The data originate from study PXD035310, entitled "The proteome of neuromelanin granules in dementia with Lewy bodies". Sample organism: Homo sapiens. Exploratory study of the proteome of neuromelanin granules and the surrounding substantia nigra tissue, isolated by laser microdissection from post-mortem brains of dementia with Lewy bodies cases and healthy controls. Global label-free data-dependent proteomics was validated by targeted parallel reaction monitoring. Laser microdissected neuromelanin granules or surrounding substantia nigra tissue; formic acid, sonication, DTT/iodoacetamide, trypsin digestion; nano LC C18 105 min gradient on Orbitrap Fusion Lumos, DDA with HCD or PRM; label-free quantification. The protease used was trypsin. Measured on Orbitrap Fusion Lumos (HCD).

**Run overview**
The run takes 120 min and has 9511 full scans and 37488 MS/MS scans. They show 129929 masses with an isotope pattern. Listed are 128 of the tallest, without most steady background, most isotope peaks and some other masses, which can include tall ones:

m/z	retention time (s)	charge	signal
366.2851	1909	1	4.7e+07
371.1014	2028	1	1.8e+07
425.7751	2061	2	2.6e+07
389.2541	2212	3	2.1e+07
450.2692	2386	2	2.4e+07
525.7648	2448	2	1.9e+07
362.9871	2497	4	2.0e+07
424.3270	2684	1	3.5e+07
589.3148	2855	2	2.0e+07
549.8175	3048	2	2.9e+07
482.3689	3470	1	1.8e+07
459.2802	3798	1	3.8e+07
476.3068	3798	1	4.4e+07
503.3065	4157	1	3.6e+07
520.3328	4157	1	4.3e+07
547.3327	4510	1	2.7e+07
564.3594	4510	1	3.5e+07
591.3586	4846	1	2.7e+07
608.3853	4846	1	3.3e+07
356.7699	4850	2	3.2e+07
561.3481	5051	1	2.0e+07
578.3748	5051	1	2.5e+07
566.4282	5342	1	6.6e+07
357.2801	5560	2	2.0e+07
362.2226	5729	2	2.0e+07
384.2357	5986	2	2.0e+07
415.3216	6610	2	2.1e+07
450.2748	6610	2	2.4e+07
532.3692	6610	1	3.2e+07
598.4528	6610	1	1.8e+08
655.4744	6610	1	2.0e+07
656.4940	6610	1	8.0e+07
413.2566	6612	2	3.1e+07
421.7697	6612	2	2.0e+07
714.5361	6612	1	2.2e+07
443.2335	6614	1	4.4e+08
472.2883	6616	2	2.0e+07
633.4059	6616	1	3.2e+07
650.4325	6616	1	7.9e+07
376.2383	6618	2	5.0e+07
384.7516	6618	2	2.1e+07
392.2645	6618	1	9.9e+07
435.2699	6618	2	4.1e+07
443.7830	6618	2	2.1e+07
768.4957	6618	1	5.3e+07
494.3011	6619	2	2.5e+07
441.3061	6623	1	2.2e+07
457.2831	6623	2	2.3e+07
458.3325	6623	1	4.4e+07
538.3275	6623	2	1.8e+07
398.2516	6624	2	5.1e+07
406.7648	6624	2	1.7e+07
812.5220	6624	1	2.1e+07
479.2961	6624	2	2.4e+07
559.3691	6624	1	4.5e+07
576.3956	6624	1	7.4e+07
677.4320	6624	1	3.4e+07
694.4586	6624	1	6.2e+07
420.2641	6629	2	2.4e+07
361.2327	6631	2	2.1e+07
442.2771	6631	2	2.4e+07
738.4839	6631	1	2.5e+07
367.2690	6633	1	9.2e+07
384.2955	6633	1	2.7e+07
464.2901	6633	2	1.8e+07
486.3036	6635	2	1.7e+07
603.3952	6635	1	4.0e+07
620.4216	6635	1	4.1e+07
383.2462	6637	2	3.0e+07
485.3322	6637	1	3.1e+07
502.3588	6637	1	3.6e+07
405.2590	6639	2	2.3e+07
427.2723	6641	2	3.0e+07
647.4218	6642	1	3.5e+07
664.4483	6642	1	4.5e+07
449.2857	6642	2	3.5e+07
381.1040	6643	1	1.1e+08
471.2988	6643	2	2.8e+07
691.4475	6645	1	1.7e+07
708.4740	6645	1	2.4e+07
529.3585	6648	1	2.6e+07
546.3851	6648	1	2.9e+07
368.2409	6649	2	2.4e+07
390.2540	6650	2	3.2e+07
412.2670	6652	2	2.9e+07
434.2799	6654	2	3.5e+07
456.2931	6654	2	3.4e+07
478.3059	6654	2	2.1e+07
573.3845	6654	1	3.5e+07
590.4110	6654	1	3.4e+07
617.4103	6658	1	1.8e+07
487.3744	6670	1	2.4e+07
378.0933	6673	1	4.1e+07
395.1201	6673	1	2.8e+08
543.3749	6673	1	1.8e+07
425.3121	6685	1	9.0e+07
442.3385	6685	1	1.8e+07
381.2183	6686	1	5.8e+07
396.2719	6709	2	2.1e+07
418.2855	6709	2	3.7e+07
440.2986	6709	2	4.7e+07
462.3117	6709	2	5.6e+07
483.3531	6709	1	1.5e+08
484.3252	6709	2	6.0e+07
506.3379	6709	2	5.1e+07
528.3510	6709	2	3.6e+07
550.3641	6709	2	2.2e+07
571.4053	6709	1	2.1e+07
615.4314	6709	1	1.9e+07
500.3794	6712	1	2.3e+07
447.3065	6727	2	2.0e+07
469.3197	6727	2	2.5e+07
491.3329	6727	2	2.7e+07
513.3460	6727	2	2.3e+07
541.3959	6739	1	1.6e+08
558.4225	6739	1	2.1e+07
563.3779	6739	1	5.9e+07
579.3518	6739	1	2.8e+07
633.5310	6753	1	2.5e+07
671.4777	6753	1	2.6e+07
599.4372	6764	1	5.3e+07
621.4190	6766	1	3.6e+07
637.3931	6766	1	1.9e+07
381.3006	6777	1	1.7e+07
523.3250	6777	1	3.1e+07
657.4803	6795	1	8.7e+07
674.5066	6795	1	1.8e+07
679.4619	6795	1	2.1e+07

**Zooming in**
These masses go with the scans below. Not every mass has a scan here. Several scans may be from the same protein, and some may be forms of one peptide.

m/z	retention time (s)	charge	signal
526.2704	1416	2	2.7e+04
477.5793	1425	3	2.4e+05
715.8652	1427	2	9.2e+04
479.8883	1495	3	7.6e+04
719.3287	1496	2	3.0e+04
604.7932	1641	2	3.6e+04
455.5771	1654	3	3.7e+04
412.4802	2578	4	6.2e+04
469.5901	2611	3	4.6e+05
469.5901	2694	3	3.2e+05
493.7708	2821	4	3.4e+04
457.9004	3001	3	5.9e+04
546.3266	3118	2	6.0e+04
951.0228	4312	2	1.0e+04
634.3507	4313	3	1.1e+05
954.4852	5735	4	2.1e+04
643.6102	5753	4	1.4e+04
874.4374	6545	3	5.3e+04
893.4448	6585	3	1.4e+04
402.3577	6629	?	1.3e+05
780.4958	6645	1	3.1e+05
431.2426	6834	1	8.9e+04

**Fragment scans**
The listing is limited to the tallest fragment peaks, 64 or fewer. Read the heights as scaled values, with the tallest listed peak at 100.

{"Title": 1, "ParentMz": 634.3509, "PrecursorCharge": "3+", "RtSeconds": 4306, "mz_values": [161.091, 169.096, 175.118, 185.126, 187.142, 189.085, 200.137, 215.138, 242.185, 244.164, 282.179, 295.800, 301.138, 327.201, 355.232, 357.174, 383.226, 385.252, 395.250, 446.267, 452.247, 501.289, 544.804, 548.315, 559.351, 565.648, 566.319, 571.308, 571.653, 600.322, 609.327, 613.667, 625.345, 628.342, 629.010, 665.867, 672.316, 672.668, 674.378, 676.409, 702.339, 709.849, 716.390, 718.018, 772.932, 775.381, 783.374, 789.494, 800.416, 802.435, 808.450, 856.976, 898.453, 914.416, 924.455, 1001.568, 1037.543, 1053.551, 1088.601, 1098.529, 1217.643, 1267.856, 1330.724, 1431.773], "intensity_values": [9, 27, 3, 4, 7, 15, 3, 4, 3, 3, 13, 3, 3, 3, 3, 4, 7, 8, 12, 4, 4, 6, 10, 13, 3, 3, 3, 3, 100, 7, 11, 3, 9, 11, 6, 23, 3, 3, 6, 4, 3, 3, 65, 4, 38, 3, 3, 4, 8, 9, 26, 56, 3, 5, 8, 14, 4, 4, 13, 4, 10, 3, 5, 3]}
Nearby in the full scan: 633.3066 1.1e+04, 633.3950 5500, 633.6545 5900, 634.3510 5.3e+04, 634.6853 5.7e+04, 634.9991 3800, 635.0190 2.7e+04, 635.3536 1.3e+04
Annotated peaks: 161.091 -> a2, 169.096 -> int PA, 175.118 -> y1, 185.126 -> int AI, 187.142 -> int IT-CO, 189.085 -> b2, 215.138 -> int IT, 242.185 -> int IK, 282.179 -> int PAI, 357.174 -> b4, 383.226 -> int TPAI, 385.252 -> y3, 395.250 -> y6(2+), 452.247 -> b5-H2O, 501.289 -> y8(2+), 544.804 -> y9(2+), 548.315 -> y4, 571.308 -> b6, 571.653 -> y15(3+), 600.322 -> y10-H2O(2+), 609.327 -> y10(2+), 628.342 -> precursor-H2O(3+), 665.867 -> y11(2+), 676.409 -> y5, 716.390 -> y12(2+), 772.932 -> y13(2+), 789.494 -> y6, 808.450 -> y14(2+), 856.976 -> y15(2+), 1001.568 -> y8, 1088.601 -> y9, 1217.643 -> y10, 1330.724 -> y11, 1431.773 -> y12
Top hit: STPAITLESPDIKYPLR (confidence 0.99)

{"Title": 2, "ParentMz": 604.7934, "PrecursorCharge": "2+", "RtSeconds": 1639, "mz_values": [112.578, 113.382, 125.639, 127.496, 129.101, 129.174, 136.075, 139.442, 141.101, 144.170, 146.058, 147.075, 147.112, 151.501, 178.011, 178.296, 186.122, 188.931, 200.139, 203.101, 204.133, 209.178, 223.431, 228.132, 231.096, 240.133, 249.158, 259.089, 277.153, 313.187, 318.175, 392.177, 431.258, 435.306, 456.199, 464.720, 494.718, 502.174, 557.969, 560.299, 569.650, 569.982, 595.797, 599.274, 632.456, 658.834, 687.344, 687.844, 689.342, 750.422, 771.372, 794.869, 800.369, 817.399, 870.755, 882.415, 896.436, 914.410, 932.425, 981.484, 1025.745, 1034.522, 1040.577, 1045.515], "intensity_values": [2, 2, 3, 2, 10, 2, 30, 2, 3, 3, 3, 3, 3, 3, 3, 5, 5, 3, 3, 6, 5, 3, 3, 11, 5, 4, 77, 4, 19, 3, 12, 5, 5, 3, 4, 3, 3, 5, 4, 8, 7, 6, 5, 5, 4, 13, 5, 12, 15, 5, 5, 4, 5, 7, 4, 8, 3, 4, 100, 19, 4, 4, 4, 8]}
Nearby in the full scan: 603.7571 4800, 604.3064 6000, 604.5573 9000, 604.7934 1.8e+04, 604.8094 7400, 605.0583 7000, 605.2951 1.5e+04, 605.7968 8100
Annotated peaks: -
Top hit: unknown

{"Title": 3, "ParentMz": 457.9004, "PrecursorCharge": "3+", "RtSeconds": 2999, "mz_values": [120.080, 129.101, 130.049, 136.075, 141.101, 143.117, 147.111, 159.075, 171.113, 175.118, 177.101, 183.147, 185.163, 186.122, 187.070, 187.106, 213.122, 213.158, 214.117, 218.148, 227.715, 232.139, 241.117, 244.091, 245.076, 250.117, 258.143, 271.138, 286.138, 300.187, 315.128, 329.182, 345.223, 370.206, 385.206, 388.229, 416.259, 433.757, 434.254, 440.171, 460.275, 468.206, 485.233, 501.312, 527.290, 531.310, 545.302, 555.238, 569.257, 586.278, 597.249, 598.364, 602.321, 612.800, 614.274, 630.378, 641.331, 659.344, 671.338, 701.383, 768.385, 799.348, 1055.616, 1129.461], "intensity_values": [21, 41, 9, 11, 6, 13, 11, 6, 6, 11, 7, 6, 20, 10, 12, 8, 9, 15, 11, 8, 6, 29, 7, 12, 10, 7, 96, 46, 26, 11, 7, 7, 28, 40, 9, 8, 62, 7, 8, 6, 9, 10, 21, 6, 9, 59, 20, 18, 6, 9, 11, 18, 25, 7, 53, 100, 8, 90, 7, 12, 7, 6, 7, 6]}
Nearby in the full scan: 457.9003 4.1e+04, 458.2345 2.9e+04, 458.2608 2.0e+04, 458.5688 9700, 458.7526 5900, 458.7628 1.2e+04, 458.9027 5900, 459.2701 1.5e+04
Annotated peaks: 129.101 -> a1, 143.117 -> int LG-CO, 159.075 -> int GE-CO, 171.113 -> int LG, 175.118 -> y1, 186.122 -> int NV-CO, 187.070 -> int GE, 214.117 -> int NV, 232.139 -> y2, 244.091 -> int GGE, 245.076 -> int DE, 271.138 -> b2, 286.138 -> int EVG, 315.128 -> int GGEA, 345.223 -> y3, 370.206 -> b3, 416.259 -> y4, 468.206 -> b4-NH3, 485.233 -> b4, 527.290 -> y5-H2O, 545.302 -> y5, 586.278 -> a5, 597.249 -> b5-NH3, 602.321 -> y6, 614.274 -> b5, 641.331 -> y7-H2O, 659.344 -> y7
Top hit: [+57.0215]-VNVDEVGGEALGR (confidence 0.75)

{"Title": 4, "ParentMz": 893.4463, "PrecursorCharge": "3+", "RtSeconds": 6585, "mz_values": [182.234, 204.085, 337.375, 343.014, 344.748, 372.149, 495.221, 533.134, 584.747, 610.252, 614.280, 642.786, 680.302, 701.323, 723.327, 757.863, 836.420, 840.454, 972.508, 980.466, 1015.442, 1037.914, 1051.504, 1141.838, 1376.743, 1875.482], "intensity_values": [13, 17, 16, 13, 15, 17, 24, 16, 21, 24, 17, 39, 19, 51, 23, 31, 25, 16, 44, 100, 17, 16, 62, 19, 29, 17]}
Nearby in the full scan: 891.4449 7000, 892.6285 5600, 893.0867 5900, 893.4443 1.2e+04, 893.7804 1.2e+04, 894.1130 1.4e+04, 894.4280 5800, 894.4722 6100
Annotated peaks: 372.149 -> b3, 495.221 -> y4, 610.252 -> y5, 614.280 -> b5, 723.327 -> y6, 836.420 -> y7, 980.466 -> y9, 1015.442 -> b10, 1051.504 -> y10, 1376.743 -> y13
Top hit: [+57.0215]-AQDIEAGDGTTSVVIIAGSLLDSC[+57.0215]TK (confidence 0.30)

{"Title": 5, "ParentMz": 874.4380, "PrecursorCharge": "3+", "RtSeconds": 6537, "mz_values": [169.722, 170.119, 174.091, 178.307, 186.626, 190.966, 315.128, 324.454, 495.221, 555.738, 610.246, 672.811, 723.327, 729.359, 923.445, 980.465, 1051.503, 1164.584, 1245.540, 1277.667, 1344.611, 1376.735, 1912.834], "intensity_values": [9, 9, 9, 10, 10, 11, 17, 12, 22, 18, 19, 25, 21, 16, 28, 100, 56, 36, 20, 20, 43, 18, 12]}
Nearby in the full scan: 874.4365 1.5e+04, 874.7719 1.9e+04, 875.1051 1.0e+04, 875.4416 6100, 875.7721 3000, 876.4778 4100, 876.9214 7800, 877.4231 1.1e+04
Annotated peaks: 315.128 -> b3, 495.221 -> y4, 610.246 -> y5, 723.327 -> y6, 923.445 -> y8, 980.465 -> y9, 1051.503 -> y10, 1164.584 -> y11, 1245.540 -> b13, 1277.667 -> y12, 1344.611 -> b14, 1376.735 -> y13
Top hit: AQDIEAGDGTTSVVIIAGSLLDSC[+57.0215]TK (confidence 0.90)

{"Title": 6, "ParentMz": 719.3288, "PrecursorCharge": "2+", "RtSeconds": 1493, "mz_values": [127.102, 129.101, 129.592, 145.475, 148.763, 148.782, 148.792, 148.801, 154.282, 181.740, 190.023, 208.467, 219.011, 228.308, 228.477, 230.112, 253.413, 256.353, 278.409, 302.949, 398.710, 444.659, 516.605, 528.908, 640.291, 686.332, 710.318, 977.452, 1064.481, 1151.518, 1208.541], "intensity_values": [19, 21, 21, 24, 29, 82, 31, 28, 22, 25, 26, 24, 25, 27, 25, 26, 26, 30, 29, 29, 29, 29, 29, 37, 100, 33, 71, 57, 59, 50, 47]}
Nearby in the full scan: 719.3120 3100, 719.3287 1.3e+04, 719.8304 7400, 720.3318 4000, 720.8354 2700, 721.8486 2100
Annotated peaks: 230.112 -> b3, 640.291 -> y12(2+), 686.332 -> y5, 710.318 -> precursor-H2O(2+), 977.452 -> y8, 1064.481 -> y9, 1151.518 -> y10, 1208.541 -> y11
Top hit: SAAGSSSGFHSWTR (confidence 0.90)

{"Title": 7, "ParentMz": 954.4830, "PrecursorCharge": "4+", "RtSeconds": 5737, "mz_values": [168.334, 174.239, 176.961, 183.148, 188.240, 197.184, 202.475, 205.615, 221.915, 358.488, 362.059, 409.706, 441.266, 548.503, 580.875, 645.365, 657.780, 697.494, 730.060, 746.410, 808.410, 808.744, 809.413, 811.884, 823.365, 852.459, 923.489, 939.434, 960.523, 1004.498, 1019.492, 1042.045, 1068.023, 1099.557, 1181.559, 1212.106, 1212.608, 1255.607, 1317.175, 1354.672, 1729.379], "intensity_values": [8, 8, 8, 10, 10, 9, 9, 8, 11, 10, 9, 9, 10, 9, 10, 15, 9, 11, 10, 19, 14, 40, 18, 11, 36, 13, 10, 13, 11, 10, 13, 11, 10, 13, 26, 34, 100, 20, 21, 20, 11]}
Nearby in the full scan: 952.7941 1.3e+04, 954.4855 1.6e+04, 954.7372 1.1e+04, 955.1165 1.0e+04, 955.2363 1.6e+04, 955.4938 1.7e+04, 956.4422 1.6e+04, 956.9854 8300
Annotated peaks: 645.365 -> y5, 746.410 -> y6, 808.744 -> y20(3+), 960.523 -> y16(2+), 1042.045 -> y17(2+), 1099.557 -> y18(2+), 1181.559 -> b11, 1212.608 -> y20(2+), 1729.379 -> y30-H2O(2+)
Top hit: IEPAQAVDEVEPLPEDYYTRPVN[+0.9840]LTEVTTLQQR (confidence 0.50)

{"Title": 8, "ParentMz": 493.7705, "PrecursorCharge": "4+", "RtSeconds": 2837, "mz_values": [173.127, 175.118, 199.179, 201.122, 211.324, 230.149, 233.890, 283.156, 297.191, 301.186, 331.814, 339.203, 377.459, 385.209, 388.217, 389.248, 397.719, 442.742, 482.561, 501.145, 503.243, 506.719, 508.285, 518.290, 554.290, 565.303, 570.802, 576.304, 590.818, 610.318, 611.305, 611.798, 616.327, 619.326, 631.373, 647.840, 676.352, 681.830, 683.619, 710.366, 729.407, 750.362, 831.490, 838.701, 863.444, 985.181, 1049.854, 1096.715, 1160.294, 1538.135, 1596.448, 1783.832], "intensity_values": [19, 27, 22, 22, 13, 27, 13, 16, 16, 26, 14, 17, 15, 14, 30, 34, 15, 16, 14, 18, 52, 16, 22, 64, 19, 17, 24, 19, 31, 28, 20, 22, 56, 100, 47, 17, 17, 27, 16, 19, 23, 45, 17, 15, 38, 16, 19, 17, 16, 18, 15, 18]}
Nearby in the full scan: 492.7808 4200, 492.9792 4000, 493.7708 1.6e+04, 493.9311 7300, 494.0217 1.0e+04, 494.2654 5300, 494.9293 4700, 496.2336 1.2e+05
Annotated peaks: 175.118 -> y1, 389.248 -> y3, 508.285 -> b4, 518.290 -> y4, 570.802 -> y9(2+), 610.318 -> y10-H2O(2+), 619.326 -> y10(2+), 631.373 -> y5, 676.352 -> y11(2+), 831.490 -> y7
Top hit: KHLEINPDH[+57.0215]SIIETLR (confidence 0.40) or KHLEINPD[+57.0215]HSIIETLR (confidence 0.10) or [+57.0215]-KHLEINPDHSIIETLR (confidence 0.10) or KH[+57.0215]LEINPDHSIIETLR (confidence 0.10)
The site of the modification is ambiguous.

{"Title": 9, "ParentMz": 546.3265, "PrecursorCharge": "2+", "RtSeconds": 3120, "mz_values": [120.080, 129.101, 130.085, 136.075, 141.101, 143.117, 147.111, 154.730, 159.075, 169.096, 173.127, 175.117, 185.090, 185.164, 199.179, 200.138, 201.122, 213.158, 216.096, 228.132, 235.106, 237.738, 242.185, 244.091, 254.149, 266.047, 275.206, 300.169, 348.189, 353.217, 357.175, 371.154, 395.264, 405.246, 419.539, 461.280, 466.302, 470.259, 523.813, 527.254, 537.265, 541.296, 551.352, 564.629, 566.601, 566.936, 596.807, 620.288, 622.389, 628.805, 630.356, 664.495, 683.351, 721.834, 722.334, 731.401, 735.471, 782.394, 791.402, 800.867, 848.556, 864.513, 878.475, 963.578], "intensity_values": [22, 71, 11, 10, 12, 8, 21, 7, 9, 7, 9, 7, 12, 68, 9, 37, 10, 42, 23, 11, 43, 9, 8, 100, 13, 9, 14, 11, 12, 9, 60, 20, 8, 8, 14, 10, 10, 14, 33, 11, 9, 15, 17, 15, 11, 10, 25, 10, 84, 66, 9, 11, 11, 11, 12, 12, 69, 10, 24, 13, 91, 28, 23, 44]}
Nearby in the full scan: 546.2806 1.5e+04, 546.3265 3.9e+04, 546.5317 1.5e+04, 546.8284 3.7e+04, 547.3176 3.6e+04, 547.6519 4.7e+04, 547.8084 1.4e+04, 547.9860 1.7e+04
Annotated peaks: 129.101 -> y1-H2O, 130.085 -> y1-NH3, 136.075 -> imm(Y), 147.111 -> y1, 216.096 -> a2, 244.091 -> b2, 275.206 -> y2, 348.189 -> int IAY, 357.175 -> b3, 405.246 -> int YLK, 470.259 -> b4, 541.296 -> b5, 551.352 -> y4, 622.389 -> y5, 735.471 -> y6, 848.556 -> y7, 963.578 -> y8
Top hit: [+57.0215]-ADLIAYLKK (confidence 0.85)

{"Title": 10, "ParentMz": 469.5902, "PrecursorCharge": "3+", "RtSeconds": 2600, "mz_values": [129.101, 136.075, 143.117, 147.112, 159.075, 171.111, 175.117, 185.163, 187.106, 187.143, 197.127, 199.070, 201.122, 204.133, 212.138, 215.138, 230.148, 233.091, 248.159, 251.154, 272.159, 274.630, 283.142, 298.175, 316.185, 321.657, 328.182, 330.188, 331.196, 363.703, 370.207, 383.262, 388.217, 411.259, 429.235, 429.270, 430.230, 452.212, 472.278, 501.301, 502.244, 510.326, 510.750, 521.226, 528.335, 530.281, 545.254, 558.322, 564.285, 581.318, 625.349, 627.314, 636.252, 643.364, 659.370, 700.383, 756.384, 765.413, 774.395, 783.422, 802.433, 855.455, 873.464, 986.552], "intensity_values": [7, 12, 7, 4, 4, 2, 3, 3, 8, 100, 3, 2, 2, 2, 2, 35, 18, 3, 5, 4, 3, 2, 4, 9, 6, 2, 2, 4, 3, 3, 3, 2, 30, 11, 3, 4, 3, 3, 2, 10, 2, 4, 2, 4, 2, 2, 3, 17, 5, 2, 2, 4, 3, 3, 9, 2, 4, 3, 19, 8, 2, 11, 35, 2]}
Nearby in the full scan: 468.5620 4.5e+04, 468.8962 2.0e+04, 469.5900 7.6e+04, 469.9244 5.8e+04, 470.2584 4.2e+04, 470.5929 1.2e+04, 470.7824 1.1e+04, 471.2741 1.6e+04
Annotated peaks: -
Top hit: unassigned

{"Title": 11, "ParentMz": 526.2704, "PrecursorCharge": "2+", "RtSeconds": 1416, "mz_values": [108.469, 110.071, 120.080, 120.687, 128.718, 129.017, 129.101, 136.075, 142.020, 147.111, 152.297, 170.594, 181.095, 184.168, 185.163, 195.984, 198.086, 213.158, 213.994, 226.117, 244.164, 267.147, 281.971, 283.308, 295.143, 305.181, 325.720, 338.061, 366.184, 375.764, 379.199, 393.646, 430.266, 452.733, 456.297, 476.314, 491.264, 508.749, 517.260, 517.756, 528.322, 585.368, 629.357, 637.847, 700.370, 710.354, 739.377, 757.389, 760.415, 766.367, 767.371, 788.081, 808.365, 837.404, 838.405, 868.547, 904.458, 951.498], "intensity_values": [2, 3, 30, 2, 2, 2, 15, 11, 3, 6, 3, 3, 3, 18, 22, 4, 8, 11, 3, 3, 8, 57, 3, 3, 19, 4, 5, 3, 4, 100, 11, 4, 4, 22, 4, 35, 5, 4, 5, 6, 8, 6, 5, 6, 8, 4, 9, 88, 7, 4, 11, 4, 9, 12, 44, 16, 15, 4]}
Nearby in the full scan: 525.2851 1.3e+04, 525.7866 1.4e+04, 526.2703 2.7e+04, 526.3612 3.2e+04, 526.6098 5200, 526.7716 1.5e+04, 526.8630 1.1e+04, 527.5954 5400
Annotated peaks: 120.080 -> imm(F), 129.101 -> y1-H2O, 147.111 -> y1, 226.117 -> int GAP, 244.164 -> y2, 267.147 -> a2, 295.143 -> b2, 379.199 -> y8(2+), 452.733 -> y9(2+), 517.260 -> precursor-H2O(2+), 517.756 -> precursor-NH3(2+), 528.322 -> y5, 700.370 -> y7, 739.377 -> y8-H2O, 757.389 -> y8, 808.365 -> b8, 904.458 -> y9
Top hit: FFGGDRGAPK (confidence 0.99)

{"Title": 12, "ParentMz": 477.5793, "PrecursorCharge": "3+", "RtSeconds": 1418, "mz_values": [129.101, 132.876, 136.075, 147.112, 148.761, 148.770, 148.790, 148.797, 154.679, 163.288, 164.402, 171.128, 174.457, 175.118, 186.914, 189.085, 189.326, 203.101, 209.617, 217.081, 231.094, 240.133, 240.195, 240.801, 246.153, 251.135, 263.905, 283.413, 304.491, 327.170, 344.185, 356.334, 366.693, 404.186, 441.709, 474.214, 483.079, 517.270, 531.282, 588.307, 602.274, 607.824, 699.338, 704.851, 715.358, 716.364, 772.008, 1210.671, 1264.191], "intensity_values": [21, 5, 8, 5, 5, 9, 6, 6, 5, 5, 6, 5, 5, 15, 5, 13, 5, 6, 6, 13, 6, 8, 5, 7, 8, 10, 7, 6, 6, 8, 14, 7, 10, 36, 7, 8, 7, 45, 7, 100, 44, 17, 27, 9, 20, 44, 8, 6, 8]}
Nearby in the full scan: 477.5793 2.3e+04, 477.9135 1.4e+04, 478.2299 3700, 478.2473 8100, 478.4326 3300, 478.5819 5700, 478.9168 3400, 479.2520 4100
Annotated peaks: 175.118 -> y1, 189.085 -> a2, 217.081 -> b2, 404.186 -> y3, 474.214 -> b4, 517.270 -> y4, 588.307 -> y5, 602.274 -> b5, 607.824 -> y10(2+), 699.338 -> y6-NH3, 715.358 -> b6, 716.364 -> y6
Top hit: SEKEQLQALNDR (confidence 0.99)

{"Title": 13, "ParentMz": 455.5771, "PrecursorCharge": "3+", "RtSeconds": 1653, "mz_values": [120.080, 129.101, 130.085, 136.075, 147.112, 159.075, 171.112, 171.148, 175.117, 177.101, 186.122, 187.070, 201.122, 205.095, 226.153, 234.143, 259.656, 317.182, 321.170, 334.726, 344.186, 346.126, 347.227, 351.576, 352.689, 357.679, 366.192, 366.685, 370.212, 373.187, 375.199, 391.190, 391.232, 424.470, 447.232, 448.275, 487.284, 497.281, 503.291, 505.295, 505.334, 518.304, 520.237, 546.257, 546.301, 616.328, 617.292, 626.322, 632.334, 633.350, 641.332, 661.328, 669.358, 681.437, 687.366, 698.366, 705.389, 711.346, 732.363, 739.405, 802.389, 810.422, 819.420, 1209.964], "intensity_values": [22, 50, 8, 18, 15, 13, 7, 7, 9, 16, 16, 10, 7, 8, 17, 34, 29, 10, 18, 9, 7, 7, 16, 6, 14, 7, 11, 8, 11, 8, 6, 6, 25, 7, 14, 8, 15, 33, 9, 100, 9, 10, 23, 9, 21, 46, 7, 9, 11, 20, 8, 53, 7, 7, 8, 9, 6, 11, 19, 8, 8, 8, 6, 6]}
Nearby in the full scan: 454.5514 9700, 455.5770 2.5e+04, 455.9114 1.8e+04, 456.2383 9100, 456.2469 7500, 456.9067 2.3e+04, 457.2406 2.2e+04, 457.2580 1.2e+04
Annotated peaks: 120.080 -> imm(F), 129.101 -> y1-H2O, 130.085 -> y1-NH3, 147.112 -> y1, 159.075 -> int GT, 186.122 -> int KG, 187.070 -> int DA, 201.122 -> int LS, 234.143 -> y2, 317.182 -> y6(2+), 344.186 -> y7-NH3(2+), 347.227 -> y3, 357.679 -> b7-H2O(2+), 366.685 -> b7(2+), 373.187 -> b3-NH3, 447.232 -> b4, 448.275 -> y4, 487.284 -> y5-H2O, 505.295 -> y5, 518.304 -> a5, 546.301 -> b5, 616.328 -> y6-NH3, 633.350 -> y6, 661.328 -> b6, 687.366 -> y7-NH3, 732.363 -> b7, 802.389 -> y8-NH3, 819.420 -> y8
Top hit: [+57.0215]-GFKGVDAQGTLSK (confidence 0.50) or GFK[+57.0215]GVDAQGTLSK (confidence 0.20)
The site of the modification is ambiguous.

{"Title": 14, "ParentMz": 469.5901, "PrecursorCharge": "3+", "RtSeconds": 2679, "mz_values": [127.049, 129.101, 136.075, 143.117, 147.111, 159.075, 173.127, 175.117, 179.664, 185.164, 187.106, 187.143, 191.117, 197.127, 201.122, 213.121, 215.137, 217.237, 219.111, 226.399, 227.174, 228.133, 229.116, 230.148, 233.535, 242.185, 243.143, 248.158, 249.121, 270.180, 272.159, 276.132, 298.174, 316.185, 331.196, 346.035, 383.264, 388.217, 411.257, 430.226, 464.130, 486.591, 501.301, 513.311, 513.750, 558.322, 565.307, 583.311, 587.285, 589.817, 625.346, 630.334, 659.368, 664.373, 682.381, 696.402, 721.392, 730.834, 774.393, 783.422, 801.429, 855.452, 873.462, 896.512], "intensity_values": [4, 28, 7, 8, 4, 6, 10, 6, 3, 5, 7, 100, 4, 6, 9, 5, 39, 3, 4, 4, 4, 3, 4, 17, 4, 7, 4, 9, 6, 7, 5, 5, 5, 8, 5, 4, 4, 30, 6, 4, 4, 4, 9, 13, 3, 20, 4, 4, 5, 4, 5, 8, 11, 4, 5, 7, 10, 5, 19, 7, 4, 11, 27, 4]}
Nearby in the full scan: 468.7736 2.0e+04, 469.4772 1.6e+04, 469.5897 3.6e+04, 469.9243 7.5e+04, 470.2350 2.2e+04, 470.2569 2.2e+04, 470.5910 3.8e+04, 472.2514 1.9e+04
Annotated peaks: -
Top hit: not identified

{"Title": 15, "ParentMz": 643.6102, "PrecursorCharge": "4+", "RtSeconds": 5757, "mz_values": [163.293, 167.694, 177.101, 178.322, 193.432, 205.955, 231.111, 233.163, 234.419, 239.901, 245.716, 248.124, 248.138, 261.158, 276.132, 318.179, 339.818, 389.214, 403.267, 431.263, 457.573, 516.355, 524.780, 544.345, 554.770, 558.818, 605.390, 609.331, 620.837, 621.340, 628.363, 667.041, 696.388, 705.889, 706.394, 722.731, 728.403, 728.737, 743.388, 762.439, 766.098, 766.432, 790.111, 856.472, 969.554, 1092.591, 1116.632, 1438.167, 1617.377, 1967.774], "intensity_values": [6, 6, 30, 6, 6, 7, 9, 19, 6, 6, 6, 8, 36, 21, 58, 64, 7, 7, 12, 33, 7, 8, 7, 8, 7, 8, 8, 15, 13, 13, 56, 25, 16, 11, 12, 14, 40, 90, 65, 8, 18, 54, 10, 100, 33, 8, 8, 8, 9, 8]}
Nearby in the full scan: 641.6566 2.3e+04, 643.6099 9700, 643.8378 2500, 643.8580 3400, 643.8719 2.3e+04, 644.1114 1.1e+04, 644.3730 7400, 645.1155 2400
Annotated peaks: 177.101 -> a1, 248.138 -> a2, 276.132 -> b2, 389.214 -> b3, 524.780 -> b9(2+), 609.331 -> y5, 620.837 -> y11(2+), 621.340 -> y11(2+) isotope, 667.041 -> y18(3+), 705.889 -> y13(2+), 706.394 -> b13-NH3(2+), 728.403 -> y20(3+), 728.737 -> y20(3+) isotope, 762.439 -> y14(2+), 766.098 -> y21(3+)
Top hit: [+57.0215]-FALPSPQHILGLPVGQHIYLSAR (confidence 0.35)

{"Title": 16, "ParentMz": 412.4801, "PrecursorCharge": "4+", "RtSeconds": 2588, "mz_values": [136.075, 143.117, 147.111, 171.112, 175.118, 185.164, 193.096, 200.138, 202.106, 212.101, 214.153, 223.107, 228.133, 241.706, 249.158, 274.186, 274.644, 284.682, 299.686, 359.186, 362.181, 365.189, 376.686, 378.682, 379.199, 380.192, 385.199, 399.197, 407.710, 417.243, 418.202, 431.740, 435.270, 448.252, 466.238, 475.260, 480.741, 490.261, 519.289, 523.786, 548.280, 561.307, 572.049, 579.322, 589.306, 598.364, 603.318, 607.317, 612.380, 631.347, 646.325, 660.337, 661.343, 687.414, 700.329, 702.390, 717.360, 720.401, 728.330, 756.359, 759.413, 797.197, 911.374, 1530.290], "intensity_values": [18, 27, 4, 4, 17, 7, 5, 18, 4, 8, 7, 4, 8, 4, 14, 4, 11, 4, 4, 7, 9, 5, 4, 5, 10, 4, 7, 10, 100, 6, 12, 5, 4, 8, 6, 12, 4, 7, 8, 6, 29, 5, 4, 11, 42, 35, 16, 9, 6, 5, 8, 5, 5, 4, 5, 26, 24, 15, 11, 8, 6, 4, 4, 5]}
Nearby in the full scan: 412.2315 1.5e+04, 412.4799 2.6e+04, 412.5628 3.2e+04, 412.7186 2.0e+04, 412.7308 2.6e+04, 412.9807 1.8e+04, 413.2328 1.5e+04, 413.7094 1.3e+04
Annotated peaks: 175.118 -> y1, 200.138 -> int IN-CO, 212.101 -> int PN, 228.133 -> int IN, 359.186 -> y5(2+), 362.181 -> b3-H2O, 365.189 -> int HIN, 380.192 -> b3, 399.197 -> y6-NH3(2+), 407.710 -> y6(2+), 417.243 -> b7(2+), 418.202 -> y3, 475.260 -> b4-H2O, 579.322 -> a5, 589.306 -> b5-H2O, 603.318 -> y4, 607.317 -> b5, 700.329 -> y5-NH3, 702.390 -> b6-H2O, 717.360 -> y5, 720.401 -> b6
Top hit: ELHINLIPNK[+57.0215]QDR (confidence 0.70)

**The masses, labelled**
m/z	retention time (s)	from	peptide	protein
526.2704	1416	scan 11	FFGGDRGAPK	MBP
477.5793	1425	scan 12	SEKEQLQALNDR	NEFH
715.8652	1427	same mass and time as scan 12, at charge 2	SEKEQLQALNDR	NEFH
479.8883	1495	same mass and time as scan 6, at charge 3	SAAGSSSGFHSWTR	NEFH
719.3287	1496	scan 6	SAAGSSSGFHSWTR	NEFH
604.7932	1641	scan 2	unknown	-
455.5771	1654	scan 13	[+57.0215]-GFKGVDAQGTLSK (uncertain)	MBP, if the peptide is right
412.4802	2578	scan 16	ELHINLIPNK[+57.0215]QDR (uncertain)	HSP90AA1, if the peptide is right
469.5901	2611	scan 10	unknown	-
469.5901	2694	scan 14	unknown	-
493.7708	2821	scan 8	KHLEINPDH[+57.0215]SIIETLR (only a guess)	HSP90AA1, if the peptide is right
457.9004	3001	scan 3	[+57.0215]-VNVDEVGGEALGR (uncertain)	HBB (or a close relative), if the peptide is right
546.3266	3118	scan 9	[+57.0215]-ADLIAYLKK	CYCS
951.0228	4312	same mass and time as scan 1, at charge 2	STPAITLESPDIKYPLR	CYB5R3
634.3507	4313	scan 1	STPAITLESPDIKYPLR	CYB5R3
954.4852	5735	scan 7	IEPAQAVDEVEPLPEDYYTRPVN[+0.9840]LTEVTTLQQR (uncertain)	DCTN4, if the peptide is right
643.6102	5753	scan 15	[+57.0215]-FALPSPQHILGLPVGQHIYLSAR (only a guess)	CYB5R3, if the peptide is right
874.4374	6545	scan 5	AQDIEAGDGTTSVVIIAGSLLDSC[+57.0215]TK	CCT4
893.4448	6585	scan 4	[+57.0215]-AQDIEAGDGTTSVVIIAGSLLDSC[+57.0215]TK (only a guess)	CCT4, if the peptide is right
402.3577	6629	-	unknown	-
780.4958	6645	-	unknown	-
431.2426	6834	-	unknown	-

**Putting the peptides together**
- Scans 6 and 12: 2 peptides of Neurofilament heavy polypeptide (NEFH, P12036). These scans cover residues 39-52 and 96-107 of its 1020 residues.